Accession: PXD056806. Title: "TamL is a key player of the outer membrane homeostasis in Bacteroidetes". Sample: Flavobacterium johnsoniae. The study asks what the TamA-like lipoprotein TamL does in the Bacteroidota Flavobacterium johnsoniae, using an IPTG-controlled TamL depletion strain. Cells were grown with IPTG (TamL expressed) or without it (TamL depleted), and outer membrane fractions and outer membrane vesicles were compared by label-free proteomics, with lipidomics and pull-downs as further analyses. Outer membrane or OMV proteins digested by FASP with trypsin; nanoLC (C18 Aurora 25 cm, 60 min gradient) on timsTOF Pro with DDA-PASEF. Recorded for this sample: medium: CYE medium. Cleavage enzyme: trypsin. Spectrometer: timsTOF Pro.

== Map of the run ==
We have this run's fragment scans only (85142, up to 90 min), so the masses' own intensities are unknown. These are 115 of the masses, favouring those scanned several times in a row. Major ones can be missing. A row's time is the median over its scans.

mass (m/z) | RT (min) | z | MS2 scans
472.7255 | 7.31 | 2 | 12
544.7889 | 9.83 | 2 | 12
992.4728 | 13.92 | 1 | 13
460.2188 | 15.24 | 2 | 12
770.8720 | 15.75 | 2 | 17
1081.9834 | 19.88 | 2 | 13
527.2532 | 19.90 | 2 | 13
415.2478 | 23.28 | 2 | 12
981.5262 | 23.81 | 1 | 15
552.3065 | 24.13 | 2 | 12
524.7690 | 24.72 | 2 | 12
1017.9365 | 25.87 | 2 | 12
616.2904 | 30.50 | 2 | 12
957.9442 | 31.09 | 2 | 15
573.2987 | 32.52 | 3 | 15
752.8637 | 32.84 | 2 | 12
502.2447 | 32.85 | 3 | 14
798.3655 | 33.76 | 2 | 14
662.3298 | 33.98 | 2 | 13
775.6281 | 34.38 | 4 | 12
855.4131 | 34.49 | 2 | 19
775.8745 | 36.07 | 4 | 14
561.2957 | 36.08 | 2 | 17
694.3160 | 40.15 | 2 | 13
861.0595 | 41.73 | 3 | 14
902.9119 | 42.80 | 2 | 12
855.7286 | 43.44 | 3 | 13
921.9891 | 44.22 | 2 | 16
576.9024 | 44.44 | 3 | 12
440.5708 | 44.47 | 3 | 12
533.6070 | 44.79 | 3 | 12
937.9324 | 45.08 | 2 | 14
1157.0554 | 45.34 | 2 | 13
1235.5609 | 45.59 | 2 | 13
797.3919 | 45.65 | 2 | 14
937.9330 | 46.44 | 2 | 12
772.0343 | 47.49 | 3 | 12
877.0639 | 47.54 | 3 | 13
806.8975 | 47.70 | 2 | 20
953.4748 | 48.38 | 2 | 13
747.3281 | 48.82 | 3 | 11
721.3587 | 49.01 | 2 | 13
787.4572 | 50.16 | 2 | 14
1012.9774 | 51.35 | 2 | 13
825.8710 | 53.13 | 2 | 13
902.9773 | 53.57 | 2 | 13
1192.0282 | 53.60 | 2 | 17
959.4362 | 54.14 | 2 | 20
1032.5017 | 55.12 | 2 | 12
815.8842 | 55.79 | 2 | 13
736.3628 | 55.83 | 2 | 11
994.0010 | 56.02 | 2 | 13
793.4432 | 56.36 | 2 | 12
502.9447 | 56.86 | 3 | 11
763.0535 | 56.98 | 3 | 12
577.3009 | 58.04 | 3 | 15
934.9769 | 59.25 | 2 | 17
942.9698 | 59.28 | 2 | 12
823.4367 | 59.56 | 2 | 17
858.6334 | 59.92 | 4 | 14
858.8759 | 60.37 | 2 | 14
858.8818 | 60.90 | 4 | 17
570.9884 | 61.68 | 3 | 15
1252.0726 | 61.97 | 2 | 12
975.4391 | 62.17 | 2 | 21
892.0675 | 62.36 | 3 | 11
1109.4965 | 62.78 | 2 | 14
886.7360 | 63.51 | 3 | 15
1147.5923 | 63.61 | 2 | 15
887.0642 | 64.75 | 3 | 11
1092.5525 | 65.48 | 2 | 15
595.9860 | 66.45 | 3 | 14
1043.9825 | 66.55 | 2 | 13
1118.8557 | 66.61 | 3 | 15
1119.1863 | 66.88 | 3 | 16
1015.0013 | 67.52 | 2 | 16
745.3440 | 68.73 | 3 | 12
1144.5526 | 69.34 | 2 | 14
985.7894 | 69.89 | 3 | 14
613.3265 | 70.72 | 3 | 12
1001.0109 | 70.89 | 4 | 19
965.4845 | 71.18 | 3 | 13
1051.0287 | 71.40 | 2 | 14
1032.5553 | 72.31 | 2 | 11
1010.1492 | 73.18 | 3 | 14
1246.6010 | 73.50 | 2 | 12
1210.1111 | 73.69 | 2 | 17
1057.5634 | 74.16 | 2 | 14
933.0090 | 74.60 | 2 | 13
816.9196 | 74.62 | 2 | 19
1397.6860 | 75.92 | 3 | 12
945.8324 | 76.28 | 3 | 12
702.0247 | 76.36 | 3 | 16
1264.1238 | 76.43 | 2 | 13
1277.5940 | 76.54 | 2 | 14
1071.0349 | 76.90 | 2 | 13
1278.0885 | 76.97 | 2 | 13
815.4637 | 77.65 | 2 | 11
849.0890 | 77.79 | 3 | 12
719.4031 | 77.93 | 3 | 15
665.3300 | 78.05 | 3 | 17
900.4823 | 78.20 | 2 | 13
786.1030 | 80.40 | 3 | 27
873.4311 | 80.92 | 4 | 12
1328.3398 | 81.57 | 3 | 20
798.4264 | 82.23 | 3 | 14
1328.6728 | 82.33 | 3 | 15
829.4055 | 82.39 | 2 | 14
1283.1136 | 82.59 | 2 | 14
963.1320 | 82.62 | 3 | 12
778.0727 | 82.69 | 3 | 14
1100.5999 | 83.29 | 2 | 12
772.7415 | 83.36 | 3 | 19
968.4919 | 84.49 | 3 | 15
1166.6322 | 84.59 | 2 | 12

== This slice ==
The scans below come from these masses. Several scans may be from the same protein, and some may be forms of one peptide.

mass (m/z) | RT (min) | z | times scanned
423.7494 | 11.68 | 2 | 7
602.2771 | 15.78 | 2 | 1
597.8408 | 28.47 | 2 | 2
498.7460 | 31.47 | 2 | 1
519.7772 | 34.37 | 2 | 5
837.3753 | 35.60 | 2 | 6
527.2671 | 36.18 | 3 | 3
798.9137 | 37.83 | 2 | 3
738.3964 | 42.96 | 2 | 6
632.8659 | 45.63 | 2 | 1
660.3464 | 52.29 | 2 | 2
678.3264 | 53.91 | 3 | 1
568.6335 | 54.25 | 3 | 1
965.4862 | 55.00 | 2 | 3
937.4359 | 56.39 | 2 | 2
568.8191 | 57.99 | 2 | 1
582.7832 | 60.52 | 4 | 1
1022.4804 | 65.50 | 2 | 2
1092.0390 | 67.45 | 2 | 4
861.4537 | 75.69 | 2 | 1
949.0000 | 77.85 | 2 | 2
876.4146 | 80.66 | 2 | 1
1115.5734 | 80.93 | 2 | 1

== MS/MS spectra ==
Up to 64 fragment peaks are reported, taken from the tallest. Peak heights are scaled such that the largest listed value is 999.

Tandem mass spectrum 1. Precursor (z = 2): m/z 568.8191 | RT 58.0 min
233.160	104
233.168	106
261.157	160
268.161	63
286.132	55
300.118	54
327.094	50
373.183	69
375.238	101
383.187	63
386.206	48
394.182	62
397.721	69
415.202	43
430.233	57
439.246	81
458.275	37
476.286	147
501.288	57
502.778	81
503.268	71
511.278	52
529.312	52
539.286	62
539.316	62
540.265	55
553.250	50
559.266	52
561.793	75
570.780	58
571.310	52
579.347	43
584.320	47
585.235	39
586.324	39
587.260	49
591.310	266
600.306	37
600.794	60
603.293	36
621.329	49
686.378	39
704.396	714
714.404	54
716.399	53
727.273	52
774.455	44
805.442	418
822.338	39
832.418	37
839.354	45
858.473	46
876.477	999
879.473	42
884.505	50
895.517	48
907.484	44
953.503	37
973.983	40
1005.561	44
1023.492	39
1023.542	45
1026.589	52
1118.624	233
Matched peaks:
- 375.238: y3
- 476.286: y4
- 591.310: y5
- 704.396: y6
- 805.442: y7
- 876.477: y8
- 1023.542: y9
- 261.157: b2
- 458.275: y4-H2O
- 686.378: y6-H2O
- 858.473: y8-H2O
- 430.233: y8-NH3^2
- 503.268: y9-H2O^2
- 233.168: a2
Proposed peptide: LFATLDTTVR (99%)

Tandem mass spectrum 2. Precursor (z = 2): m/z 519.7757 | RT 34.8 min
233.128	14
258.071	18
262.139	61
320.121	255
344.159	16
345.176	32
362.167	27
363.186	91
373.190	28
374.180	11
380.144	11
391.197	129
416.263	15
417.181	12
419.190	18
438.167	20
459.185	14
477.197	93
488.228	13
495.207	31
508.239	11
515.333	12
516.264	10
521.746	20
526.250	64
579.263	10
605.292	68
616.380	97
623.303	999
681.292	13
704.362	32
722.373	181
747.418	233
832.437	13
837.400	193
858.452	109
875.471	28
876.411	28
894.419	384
Matched peaks:
- 416.263: y3
- 515.333: y4
- 616.380: y5
- 747.418: y6
- 875.471: y7
- 858.452: y7-NH3
Proposed peptide: YQMTVIQR (90%)

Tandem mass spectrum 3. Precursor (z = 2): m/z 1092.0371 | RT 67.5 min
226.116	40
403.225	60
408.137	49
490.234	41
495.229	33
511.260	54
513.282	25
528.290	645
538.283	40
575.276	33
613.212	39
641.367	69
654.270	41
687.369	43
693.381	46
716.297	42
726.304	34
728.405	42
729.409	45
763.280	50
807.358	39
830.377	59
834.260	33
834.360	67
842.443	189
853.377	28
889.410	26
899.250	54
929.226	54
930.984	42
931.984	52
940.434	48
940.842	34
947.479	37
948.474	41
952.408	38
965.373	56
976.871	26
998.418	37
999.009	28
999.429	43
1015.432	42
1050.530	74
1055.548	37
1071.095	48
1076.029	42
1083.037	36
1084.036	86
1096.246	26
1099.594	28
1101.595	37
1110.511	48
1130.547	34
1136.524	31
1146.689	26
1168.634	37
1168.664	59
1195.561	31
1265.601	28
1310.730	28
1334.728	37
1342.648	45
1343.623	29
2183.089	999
Matched peaks:
- 528.290: y5
- 641.367: y6
- 728.405: y7
- 842.443: y8
- 1055.548: y10
- 1168.634: y11
- 947.479: y17^2
- 403.225: b4
- 575.276: b6
- 1015.432: b9
- 511.260: y5-NH3
- 834.360: b8-H2O
- 998.418: b9-NH3
- 1110.511: b10-H2O
- 1083.037: p-H2O^2
- 999.429: b9-NH3+i
Proposed peptide: STTIGDNYYLNVNSIPNAAR (90%)

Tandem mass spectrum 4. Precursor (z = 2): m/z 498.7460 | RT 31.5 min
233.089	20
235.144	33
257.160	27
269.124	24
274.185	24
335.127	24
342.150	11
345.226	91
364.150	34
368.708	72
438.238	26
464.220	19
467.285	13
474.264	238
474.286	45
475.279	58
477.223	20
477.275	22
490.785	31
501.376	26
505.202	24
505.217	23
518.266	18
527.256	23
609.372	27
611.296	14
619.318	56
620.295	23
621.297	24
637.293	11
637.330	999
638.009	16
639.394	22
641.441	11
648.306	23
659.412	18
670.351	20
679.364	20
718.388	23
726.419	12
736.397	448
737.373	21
Matched peaks:
- 274.185: y2
- 345.226: y3
- 474.264: y4
- 637.330: y5
- 736.397: y6
- 368.708: y6^2
- 257.160: y2-NH3
- 619.318: y5-H2O
- 620.295: y5-NH3
- 718.388: y6-H2O
- 342.150: b3-H2O
- 505.217: b4-H2O
- 364.150: YEA internal
Proposed peptide: EMVYEAVR (99%)

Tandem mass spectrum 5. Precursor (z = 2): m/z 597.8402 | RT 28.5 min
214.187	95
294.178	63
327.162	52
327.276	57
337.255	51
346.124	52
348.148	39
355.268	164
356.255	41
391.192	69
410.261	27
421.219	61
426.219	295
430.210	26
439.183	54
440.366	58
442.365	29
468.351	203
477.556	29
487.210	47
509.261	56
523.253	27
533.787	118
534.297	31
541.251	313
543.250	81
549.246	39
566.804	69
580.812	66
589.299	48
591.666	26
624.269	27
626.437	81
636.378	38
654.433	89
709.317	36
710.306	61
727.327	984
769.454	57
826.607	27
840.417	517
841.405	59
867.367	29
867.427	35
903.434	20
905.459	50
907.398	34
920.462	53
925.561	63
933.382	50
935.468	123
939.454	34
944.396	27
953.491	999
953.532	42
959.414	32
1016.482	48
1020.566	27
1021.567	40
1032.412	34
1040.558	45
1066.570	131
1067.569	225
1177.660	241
Matched peaks:
- 426.219: y3
- 541.251: y4
- 727.327: y5
- 840.417: y6
- 953.491: y7
- 1066.570: y8
- 533.787: y8^2
- 355.268: b3
- 468.351: b4
- 654.433: b5
- 769.454: b6
- 1020.566: b8
- 709.317: y5-H2O
- 710.306: y5-NH3
- 935.468: y7-H2O
- 337.255: b3-H2O
- 327.276: a3
- 626.437: a5
Proposed peptide: KIIIWDHNR (99%)

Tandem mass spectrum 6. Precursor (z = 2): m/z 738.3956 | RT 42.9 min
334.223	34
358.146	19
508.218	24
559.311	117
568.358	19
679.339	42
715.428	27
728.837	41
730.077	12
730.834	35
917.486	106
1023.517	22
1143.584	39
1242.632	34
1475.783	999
Matched peaks:
- 559.311: y5
- 568.358: b5
- 715.428: b6
- 917.486: b8
- 1143.584: b10
- 1475.783: p
Proposed peptide: RAQLVFSDPEVSK (90%)

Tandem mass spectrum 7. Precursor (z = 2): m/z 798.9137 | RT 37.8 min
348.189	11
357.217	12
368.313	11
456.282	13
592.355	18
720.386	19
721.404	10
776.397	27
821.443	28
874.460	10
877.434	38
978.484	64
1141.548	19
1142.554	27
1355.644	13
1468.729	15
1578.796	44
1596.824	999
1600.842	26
Matched peaks:
- 776.397: y7
- 877.434: y8
- 978.484: y9
- 1141.548: y10
- 1355.644: y12
- 1468.729: y13
- 357.217: b3
- 456.282: b4
- 720.386: b6
- 821.443: b7
- 874.460: b8-H2O
- 1596.824: p
Proposed peptide: KLDVYTTAENSSLR (99%)

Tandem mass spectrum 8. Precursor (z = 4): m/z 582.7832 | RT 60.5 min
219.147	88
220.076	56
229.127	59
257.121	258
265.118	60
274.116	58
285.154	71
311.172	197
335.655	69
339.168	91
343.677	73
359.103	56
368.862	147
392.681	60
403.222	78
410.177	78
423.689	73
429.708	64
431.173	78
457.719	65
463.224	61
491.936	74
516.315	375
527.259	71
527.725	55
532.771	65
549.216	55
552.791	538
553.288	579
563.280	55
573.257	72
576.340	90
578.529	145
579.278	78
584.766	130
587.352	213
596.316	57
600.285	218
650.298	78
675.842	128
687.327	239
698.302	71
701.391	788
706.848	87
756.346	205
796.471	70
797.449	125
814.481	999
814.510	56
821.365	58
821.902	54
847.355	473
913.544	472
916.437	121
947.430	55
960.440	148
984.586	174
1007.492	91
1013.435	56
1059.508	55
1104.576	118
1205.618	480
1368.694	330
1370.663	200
Matched peaks:
- 1104.576: y9
- 552.791: y9^2
- 368.862: y9^3
- 1205.618: y10
- 1368.694: y11
- 600.285: b4
- 687.327: b5
- 847.355: b6
- 960.440: b7
- 675.842: y11-H2O^2
- 335.655: b5-NH3^2
- 578.529: p-NH3^4
- 553.288: y9^2+i
Proposed peptide: QRWESC(cam)IYTPEAERDFLK (90%)

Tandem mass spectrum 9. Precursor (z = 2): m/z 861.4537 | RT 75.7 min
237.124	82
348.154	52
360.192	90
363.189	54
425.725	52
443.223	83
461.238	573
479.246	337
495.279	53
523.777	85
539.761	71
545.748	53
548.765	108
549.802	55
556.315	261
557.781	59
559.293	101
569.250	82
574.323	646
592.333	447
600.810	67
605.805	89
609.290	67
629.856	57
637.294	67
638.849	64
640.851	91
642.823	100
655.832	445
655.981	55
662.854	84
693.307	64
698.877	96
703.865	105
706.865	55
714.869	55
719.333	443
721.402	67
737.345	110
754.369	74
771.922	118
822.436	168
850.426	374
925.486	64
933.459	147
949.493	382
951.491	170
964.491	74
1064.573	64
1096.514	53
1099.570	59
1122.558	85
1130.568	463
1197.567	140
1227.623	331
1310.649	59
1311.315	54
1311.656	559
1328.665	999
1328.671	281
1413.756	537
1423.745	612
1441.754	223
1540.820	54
Matched peaks:
- 495.279: y4
- 754.369: y6
- 1130.568: y10
- 479.246: b4
- 592.333: b5
- 1099.570: b10
- 1227.623: b11
- 1328.665: b12
- 1441.754: b13
- 1540.820: b14
- 737.345: y6-NH3
- 360.192: b3-H2O
- 461.238: b4-H2O
- 574.323: b5-H2O
- 605.805: b11-NH3^2
- 1310.649: b12-H2O
- 1311.656: b12-NH3
- 655.832: b12-H2O^2
- 1423.745: b13-H2O
- 237.124: a2
- 1413.756: a13
Proposed peptide: YTITIPAHAMQTLVY (99%)

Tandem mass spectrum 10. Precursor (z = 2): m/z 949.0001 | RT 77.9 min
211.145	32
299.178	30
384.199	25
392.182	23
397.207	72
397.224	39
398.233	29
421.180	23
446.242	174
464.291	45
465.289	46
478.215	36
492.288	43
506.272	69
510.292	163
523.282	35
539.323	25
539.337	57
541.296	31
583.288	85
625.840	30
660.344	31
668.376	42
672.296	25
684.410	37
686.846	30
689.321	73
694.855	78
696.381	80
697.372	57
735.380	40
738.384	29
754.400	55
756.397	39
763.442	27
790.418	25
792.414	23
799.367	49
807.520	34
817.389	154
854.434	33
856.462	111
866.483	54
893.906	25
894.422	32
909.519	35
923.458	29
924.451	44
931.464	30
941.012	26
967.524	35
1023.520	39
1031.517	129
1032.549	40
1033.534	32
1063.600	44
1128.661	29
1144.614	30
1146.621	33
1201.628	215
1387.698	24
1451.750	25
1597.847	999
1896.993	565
Matched peaks:
- 446.242: y4
- 689.321: y6
- 817.389: y7
- 1031.517: y9
- 1144.614: y10
- 1201.628: y11
- 1387.698: y12
- 1597.847: y14
- 397.207: b4
- 510.292: b5
- 696.381: b6
- 866.483: b8
- 967.524: b9
- 1451.750: b13
- 672.296: y6-NH3
- 799.367: y7-H2O
- 790.418: y14-H2O^2
- 492.288: b5-H2O
- 735.380: b7-H2O
- 668.376: a6
- 1896.993: p
- 211.145: IP internal
- 397.224: PIW internal
Proposed peptide: EGIPIWGLTIQNEPMAK (99%)

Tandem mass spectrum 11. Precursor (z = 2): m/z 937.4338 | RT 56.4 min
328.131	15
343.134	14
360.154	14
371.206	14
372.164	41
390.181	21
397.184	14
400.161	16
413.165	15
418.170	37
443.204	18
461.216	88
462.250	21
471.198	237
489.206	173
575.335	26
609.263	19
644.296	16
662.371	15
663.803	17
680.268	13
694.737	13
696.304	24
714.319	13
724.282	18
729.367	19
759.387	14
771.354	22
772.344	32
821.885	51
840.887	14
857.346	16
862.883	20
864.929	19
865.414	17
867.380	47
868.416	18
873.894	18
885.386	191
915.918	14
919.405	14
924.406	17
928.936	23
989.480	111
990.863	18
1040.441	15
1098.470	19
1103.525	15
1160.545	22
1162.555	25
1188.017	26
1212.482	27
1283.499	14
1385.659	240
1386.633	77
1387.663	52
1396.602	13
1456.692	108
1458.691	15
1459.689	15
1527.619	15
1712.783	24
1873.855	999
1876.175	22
Matched peaks:
- 462.250: y4
- 575.335: y5
- 662.371: y6
- 989.480: y9
- 1103.525: y10
- 1160.545: y11
- 1385.659: y13
- 1456.692: y14
- 821.885: y15^2
- 865.414: y16^2
- 418.170: b4
- 489.206: b5
- 714.319: b7
- 771.354: b8
- 885.386: b9
- 1212.482: b12
- 1527.619: b15
- 759.387: y7-H2O
- 1712.783: y16-NH3
- 400.161: b4-H2O
- 471.198: b5-H2O
- 696.304: b7-H2O
- 867.380: b9-H2O
- 862.883: b17-H2O^2
- 461.216: a5
- 928.936: p-NH3^2
- 1873.855: p
- 397.184: PQGN internal
- 609.263: PQGNPD internal
Proposed peptide: SGSWAPQGNPDDSIDKSL (99%)

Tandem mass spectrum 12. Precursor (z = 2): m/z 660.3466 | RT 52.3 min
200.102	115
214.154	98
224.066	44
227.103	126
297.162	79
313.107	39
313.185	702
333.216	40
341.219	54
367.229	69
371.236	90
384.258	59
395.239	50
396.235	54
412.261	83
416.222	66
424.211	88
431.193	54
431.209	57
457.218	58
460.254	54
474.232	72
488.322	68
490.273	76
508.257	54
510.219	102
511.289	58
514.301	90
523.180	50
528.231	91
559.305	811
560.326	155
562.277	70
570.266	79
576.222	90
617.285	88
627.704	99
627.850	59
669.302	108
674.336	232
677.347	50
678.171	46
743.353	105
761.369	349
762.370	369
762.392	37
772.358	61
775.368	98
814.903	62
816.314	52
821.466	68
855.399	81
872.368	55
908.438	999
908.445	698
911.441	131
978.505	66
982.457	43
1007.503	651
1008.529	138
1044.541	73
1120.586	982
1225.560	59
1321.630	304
Matched peaks:
- 333.216: y3
- 559.305: y5
- 674.336: y6
- 908.438: y8
- 1007.503: y9
- 1120.586: y10
- 200.102: b2
- 313.185: b3
- 412.261: b4
- 761.369: b7
- 743.353: y7-H2O
- 384.258: a4
- 227.103: PE internal
- 341.219: QLV internal
Proposed peptide: AQLVFSDPEVSK (99%)

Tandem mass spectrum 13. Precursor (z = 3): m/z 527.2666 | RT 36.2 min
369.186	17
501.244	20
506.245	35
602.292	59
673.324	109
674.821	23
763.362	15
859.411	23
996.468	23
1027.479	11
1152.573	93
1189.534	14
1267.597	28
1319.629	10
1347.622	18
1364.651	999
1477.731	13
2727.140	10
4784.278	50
Matched peaks: no assignments
Proposed peptide: unassigned
Some peaks fit a peptide that may have been co-isolated: TIPDRHWATYYR (3+), giving y3 501.244, y4 602.292, y6 859.411, y7 996.468, y8 1152.573, y9 1267.597, y10 1364.651, y11 1477.731

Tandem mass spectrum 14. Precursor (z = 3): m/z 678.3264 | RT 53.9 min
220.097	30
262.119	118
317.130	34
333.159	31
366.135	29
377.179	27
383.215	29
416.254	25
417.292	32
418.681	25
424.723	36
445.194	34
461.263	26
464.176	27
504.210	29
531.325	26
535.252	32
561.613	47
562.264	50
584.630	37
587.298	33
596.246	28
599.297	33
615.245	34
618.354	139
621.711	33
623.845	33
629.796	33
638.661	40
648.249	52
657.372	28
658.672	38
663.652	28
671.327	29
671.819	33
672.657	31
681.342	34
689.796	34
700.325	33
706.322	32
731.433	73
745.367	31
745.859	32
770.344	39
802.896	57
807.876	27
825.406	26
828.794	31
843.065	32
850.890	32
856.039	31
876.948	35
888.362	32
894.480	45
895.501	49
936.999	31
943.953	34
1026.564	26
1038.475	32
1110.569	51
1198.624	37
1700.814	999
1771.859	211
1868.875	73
Matched peaks:
- 531.325: y4
- 618.354: y5
- 731.433: y6
- 1110.569: y9
- 599.297: y10^2
- 745.367: y12^2
- 1700.814: y14
- 1771.859: y15
- 262.119: b2
- 333.159: b3
- 1868.875: y16-NH3
- 672.657: p-NH3^3
- 504.210: PNEY internal
Proposed peptide: FNAPNEYSSEYISDKIR (99%)

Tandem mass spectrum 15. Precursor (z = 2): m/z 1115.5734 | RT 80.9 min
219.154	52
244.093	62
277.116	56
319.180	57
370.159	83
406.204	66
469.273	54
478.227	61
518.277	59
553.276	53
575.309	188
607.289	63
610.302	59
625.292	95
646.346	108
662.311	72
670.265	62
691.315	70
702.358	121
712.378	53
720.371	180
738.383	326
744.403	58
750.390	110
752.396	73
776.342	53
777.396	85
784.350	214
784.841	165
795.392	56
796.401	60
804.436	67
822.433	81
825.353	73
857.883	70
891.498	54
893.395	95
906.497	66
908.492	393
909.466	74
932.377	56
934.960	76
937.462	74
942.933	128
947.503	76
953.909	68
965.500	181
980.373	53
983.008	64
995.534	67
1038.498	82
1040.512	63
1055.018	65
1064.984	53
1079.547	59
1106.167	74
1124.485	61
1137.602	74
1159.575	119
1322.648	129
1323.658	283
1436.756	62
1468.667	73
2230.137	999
Matched peaks:
- 822.433: y8
- 937.462: y9
- 1038.498: y10
- 1322.648: y14
- 478.227: b4
- 625.292: b5
- 738.383: b6
- 795.392: b7
- 908.492: b8
- 965.500: b9
- 575.309: y5-H2O
- 646.346: y6-H2O
- 804.436: y8-H2O
- 983.008: y20-NH3^2
- 607.289: b5-H2O
- 720.371: b6-H2O
- 777.396: b7-H2O
- 947.503: b9-H2O
- 2230.137: p
Proposed peptide: TFQTFLGIGGAVTDASAEVFAK (90%)

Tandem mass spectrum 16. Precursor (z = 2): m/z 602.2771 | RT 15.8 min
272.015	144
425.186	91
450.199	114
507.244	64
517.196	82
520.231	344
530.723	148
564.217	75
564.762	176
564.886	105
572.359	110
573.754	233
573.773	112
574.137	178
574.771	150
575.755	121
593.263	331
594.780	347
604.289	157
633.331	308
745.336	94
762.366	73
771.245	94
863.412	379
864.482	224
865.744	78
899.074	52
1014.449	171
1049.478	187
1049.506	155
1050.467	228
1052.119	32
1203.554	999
Matched peaks:
- 520.231: y4
- 633.331: y5
- 762.366: y6
- 863.412: y7
- 1049.478: y9
- 573.773: y10^2
- 745.336: y6-NH3
- 564.762: y10-H2O^2
- 593.263: p-H2O^2
- 1203.554: p
Proposed peptide: GPGETEIETDR (99%)

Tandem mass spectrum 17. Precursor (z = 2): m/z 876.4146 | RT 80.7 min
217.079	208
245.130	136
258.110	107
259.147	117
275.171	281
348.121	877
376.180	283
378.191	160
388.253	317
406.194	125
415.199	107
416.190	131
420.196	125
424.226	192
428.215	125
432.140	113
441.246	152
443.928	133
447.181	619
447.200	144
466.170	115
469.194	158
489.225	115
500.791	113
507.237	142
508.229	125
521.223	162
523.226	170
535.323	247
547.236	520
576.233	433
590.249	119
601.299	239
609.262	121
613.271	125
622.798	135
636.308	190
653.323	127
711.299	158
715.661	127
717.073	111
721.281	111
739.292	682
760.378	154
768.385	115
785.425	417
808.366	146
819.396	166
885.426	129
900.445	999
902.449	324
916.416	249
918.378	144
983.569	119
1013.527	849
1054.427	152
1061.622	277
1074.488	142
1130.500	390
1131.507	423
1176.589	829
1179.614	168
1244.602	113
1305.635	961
Matched peaks:
- 275.171: y2
- 388.253: y3
- 535.323: y4
- 785.425: y6
- 900.445: y7
- 1013.527: y8
- 1176.589: y9
- 1305.635: y10
- 653.323: y10^2
- 217.079: b2
- 348.121: b3
- 576.233: b5
- 739.292: b6
- 1054.427: b9
- 721.281: b6-H2O
- 711.299: a6
- 406.194: EYI internal
- 521.223: EYID internal
Proposed peptide: TDMVEYIDSYFLQK (99%)

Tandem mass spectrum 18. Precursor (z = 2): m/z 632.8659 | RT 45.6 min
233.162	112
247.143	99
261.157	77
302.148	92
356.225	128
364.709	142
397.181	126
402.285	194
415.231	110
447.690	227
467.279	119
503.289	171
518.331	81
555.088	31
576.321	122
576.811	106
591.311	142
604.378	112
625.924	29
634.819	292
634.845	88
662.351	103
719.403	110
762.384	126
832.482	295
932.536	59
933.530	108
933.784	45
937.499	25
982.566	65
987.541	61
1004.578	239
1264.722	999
Against scan 1, this peptide measures about 128.09 Da heavier. Shared peaks include that scan's b2. Moved by the same mass: that scan's y4 to 604.378 (y5 here), y5 to 719.403 (y6 here), y6 to 832.482 (y7 here), y7 to 933.530 (y8 here), y8 to 1004.578 (y9 here).
Matched peaks:
- 402.285: y3
- 604.378: y5
- 719.403: y6
- 832.482: y7
- 933.530: y8
- 467.279: y8^2
- 1004.578: y9
- 576.321: y10^2
- 261.157: b2
- 987.541: y9-NH3
- 415.231: b4-H2O
- 233.162: a2
- 1264.722: p
Proposed peptide: LFATLDTTVRK (99%)

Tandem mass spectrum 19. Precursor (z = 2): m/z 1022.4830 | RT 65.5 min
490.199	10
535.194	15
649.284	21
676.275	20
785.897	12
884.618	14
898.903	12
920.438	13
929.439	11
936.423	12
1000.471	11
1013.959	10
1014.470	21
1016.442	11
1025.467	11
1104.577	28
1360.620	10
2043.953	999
Matched peaks:
- 1104.577: y9
- 929.439: y15^2
- 676.275: b5
- 920.438: y15-H2O^2
- 1013.959: p-NH3^2
- 2043.953: p
- 1014.470: p-NH3^2+i
Proposed peptide: WESC(cam)IYTPEAERDFLK (60%)

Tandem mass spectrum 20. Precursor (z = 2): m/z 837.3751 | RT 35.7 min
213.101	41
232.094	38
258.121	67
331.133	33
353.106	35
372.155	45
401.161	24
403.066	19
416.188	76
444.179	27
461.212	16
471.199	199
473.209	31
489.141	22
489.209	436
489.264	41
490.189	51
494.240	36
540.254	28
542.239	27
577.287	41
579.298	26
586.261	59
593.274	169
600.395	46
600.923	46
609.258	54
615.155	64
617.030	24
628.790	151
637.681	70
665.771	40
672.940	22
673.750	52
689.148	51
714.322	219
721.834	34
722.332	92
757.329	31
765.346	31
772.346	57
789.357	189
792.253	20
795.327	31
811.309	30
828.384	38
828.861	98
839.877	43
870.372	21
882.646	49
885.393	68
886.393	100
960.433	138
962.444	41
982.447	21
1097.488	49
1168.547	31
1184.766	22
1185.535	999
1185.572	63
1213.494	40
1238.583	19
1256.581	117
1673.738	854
Against scan 11, the neutral mass is about 200.12 Da lighter. Recurring here: scan 11's b5, b7 and b9. Shifted by that mass, divided by the ion's charge: scan 11's y9 to 789.357 (y7 here), y11 to 960.433 (y9 here), y13 to 1185.535 (y11 here), y14 to 1256.581 (y12 here), y15^2 to 721.834 (y13^2 here).
Matched peaks:
- 577.287: y5
- 789.357: y7
- 960.433: y9
- 1185.535: y11
- 593.274: y11^2
- 1256.581: y12
- 628.790: y12^2
- 721.834: y13^2
- 765.346: y14^2
- 232.094: b3
- 489.209: b5
- 586.261: b6
- 714.322: b7
- 885.393: b9
- 982.447: b10
- 772.346: y7-NH3
- 886.393: y8-NH3
- 1238.583: y12-H2O
- 471.199: b5-H2O
- 461.212: a5
- 828.384: p-H2O^2
- 828.861: p-NH3^2
- 1673.738: p
- 494.240: PQGNP internal
Proposed peptide: SGSWAPQGNPDDSIDK (99%)

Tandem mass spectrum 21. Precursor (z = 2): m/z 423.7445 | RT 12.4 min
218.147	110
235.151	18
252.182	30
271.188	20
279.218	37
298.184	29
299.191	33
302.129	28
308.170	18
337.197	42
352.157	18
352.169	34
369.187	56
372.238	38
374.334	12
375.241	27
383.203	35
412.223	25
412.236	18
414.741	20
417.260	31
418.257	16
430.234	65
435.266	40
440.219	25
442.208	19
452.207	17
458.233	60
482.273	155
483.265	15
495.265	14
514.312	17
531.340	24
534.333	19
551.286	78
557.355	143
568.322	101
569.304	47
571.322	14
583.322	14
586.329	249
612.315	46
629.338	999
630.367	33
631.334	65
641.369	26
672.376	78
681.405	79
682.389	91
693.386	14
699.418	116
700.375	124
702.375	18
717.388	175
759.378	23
Matched peaks:
- 218.147: y2
- 586.329: y5
- 699.418: y6
- 417.260: b3
- 514.312: b4
- 629.338: b5
- 700.375: b6
- 568.322: y5-H2O
- 569.304: y5-NH3
- 681.405: y6-H2O
- 682.389: y6-NH3
- 612.315: b5-NH3
- 672.376: a6
- 414.741: p-H2O^2
- 369.187: RPD internal
- 482.273: IRPD internal
Proposed peptide: FIRPDAK (99%)

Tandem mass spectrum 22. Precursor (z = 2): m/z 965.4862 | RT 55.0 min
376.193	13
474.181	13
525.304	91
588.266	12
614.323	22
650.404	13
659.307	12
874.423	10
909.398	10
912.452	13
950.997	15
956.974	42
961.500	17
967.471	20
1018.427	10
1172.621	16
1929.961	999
Matched peaks:
- 588.266: y4
- 659.307: y5
- 525.304: b5
- 956.974: p-NH3^2
- 1929.961: p
Proposed peptide: LPADKQQEFLTAYYDK (60%)

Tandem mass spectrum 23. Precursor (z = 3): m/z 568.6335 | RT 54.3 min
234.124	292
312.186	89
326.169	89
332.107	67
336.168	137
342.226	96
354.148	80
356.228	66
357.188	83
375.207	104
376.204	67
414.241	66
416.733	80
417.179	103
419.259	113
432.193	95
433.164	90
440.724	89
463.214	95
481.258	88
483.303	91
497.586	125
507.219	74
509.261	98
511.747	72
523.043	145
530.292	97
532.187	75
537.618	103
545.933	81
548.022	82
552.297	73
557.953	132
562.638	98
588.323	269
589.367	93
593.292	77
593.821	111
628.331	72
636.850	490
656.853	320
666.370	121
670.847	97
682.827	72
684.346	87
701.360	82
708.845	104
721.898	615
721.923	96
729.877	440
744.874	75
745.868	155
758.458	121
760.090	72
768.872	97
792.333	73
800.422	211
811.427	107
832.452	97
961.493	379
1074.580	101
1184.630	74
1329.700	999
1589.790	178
Matched peaks:
- 419.259: y4
- 589.367: y6
- 832.452: y8
- 416.733: y8^2
- 961.493: y9
- 481.258: y9^2
- 1074.580: y10
- 588.323: y11^2
- 636.850: y12^2
- 1329.700: y13
- 721.898: y14^2
- 375.207: b3
- 628.331: y12-NH3^2
- 656.853: y13-NH3^2
- 357.188: b3-H2O
- 234.124: a2
- 562.638: p-H2O^3
Proposed peptide: NFLGPTLENEGLGSKK (90%)

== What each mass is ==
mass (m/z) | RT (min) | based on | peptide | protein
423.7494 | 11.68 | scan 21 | FIRPDAK | Candidate beta-glycosidase Glycoside hydrolase family 30 (A5FJM1)
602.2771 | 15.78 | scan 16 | GPGETEIETDR | hflX
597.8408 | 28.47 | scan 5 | KIIIWDHNR | Candidate beta-glycosidase Glycoside hydrolase family 30 (A5FJM1)
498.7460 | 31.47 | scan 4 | EMVYEAVR | hflX
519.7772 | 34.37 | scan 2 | YQMTVIQR | Hypothetical lipoprotein (A5FL42)
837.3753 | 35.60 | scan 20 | SGSWAPQGNPDDSIDK | Hypothetical lipoprotein (A5FL42)
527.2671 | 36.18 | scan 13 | no label | -
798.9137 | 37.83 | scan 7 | KLDVYTTAENSSLR | Candidate beta-glycosidase Glycoside hydrolase family 30 (A5FJM1)
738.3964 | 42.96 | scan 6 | RAQLVFSDPEVSK | Candidate beta-glycosidase Glycoside hydrolase family 30 (A5FJM1)
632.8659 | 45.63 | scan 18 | LFATLDTTVRK | hflX
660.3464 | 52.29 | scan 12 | AQLVFSDPEVSK | Candidate beta-glycosidase Glycoside hydrolase family 30 (A5FJM1)
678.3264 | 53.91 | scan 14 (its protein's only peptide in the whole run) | FNAPNEYSSEYISDKIR | DinB-like domain-containing protein (A5FMQ0) (rests on one peptide)
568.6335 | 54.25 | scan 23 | NFLGPTLENEGLGSKK | Candidate beta-glycosidase Glycoside hydrolase family 30 (A5FJM1)
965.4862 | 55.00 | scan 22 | LPADKQQEFLTAYYDK (uncertain) | Candidate beta-glycosidase Glycoside hydrolase family 30 (A5FJM1), if the peptide is right
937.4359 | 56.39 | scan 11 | SGSWAPQGNPDDSIDKSL | Hypothetical lipoprotein (A5FL42)
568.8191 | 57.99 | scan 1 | LFATLDTTVR | hflX
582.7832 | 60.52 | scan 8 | QRWESC(cam)IYTPEAERDFLK | Candidate beta-glycosidase Glycoside hydrolase family 30 (A5FJM1)
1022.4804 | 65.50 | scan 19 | WESC(cam)IYTPEAERDFLK (uncertain) | Candidate beta-glycosidase Glycoside hydrolase family 30 (A5FJM1), if the peptide is right
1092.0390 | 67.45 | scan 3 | STTIGDNYYLNVNSIPNAAR | TonB-dependent receptor (A5FBD0)
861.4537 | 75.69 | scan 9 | YTITIPAHAMQTLVY | Candidate beta-glycosidase Glycoside hydrolase family 30 (A5FJM1)
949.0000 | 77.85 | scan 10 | EGIPIWGLTIQNEPMAK | Candidate beta-glycosidase Glycoside hydrolase family 30 (A5FJM1)
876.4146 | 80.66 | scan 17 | TDMVEYIDSYFLQK | DUF4254 domain-containing protein (A0A1M6PUS6)
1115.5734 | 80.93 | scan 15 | TFQTFLGIGGAVTDASAEVFAK | Candidate beta-glycosidase Glycoside hydrolase family 30 (A5FJM1)

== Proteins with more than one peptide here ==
- Scans 1, 4, 16 and 18: 4 peptides of GTPase HflX (hflX, A5FKR3). These scans cover residues 158-168, 230-240 and 376-383 of its 409 residues.
- Scans 2, 11 and 20: 3 peptides of Hypothetical lipoprotein (Fjoh_1034, A5FL42). These scans cover residues 33-40 and 65-82 of its 82 residues.
- Scans 5, 6, 7, 8, 9, 10, 12, 15, 21 and 23: 10 peptides of Candidate beta-glycosidase Glycoside hydrolase family 30 (Fjoh_1563, A5FJM1). These scans cover residues 38-51, 78-99, 222-280, 287-299, 421-427 and 473-487 of its 487 residues. Scans 19 and 22 may belong here too.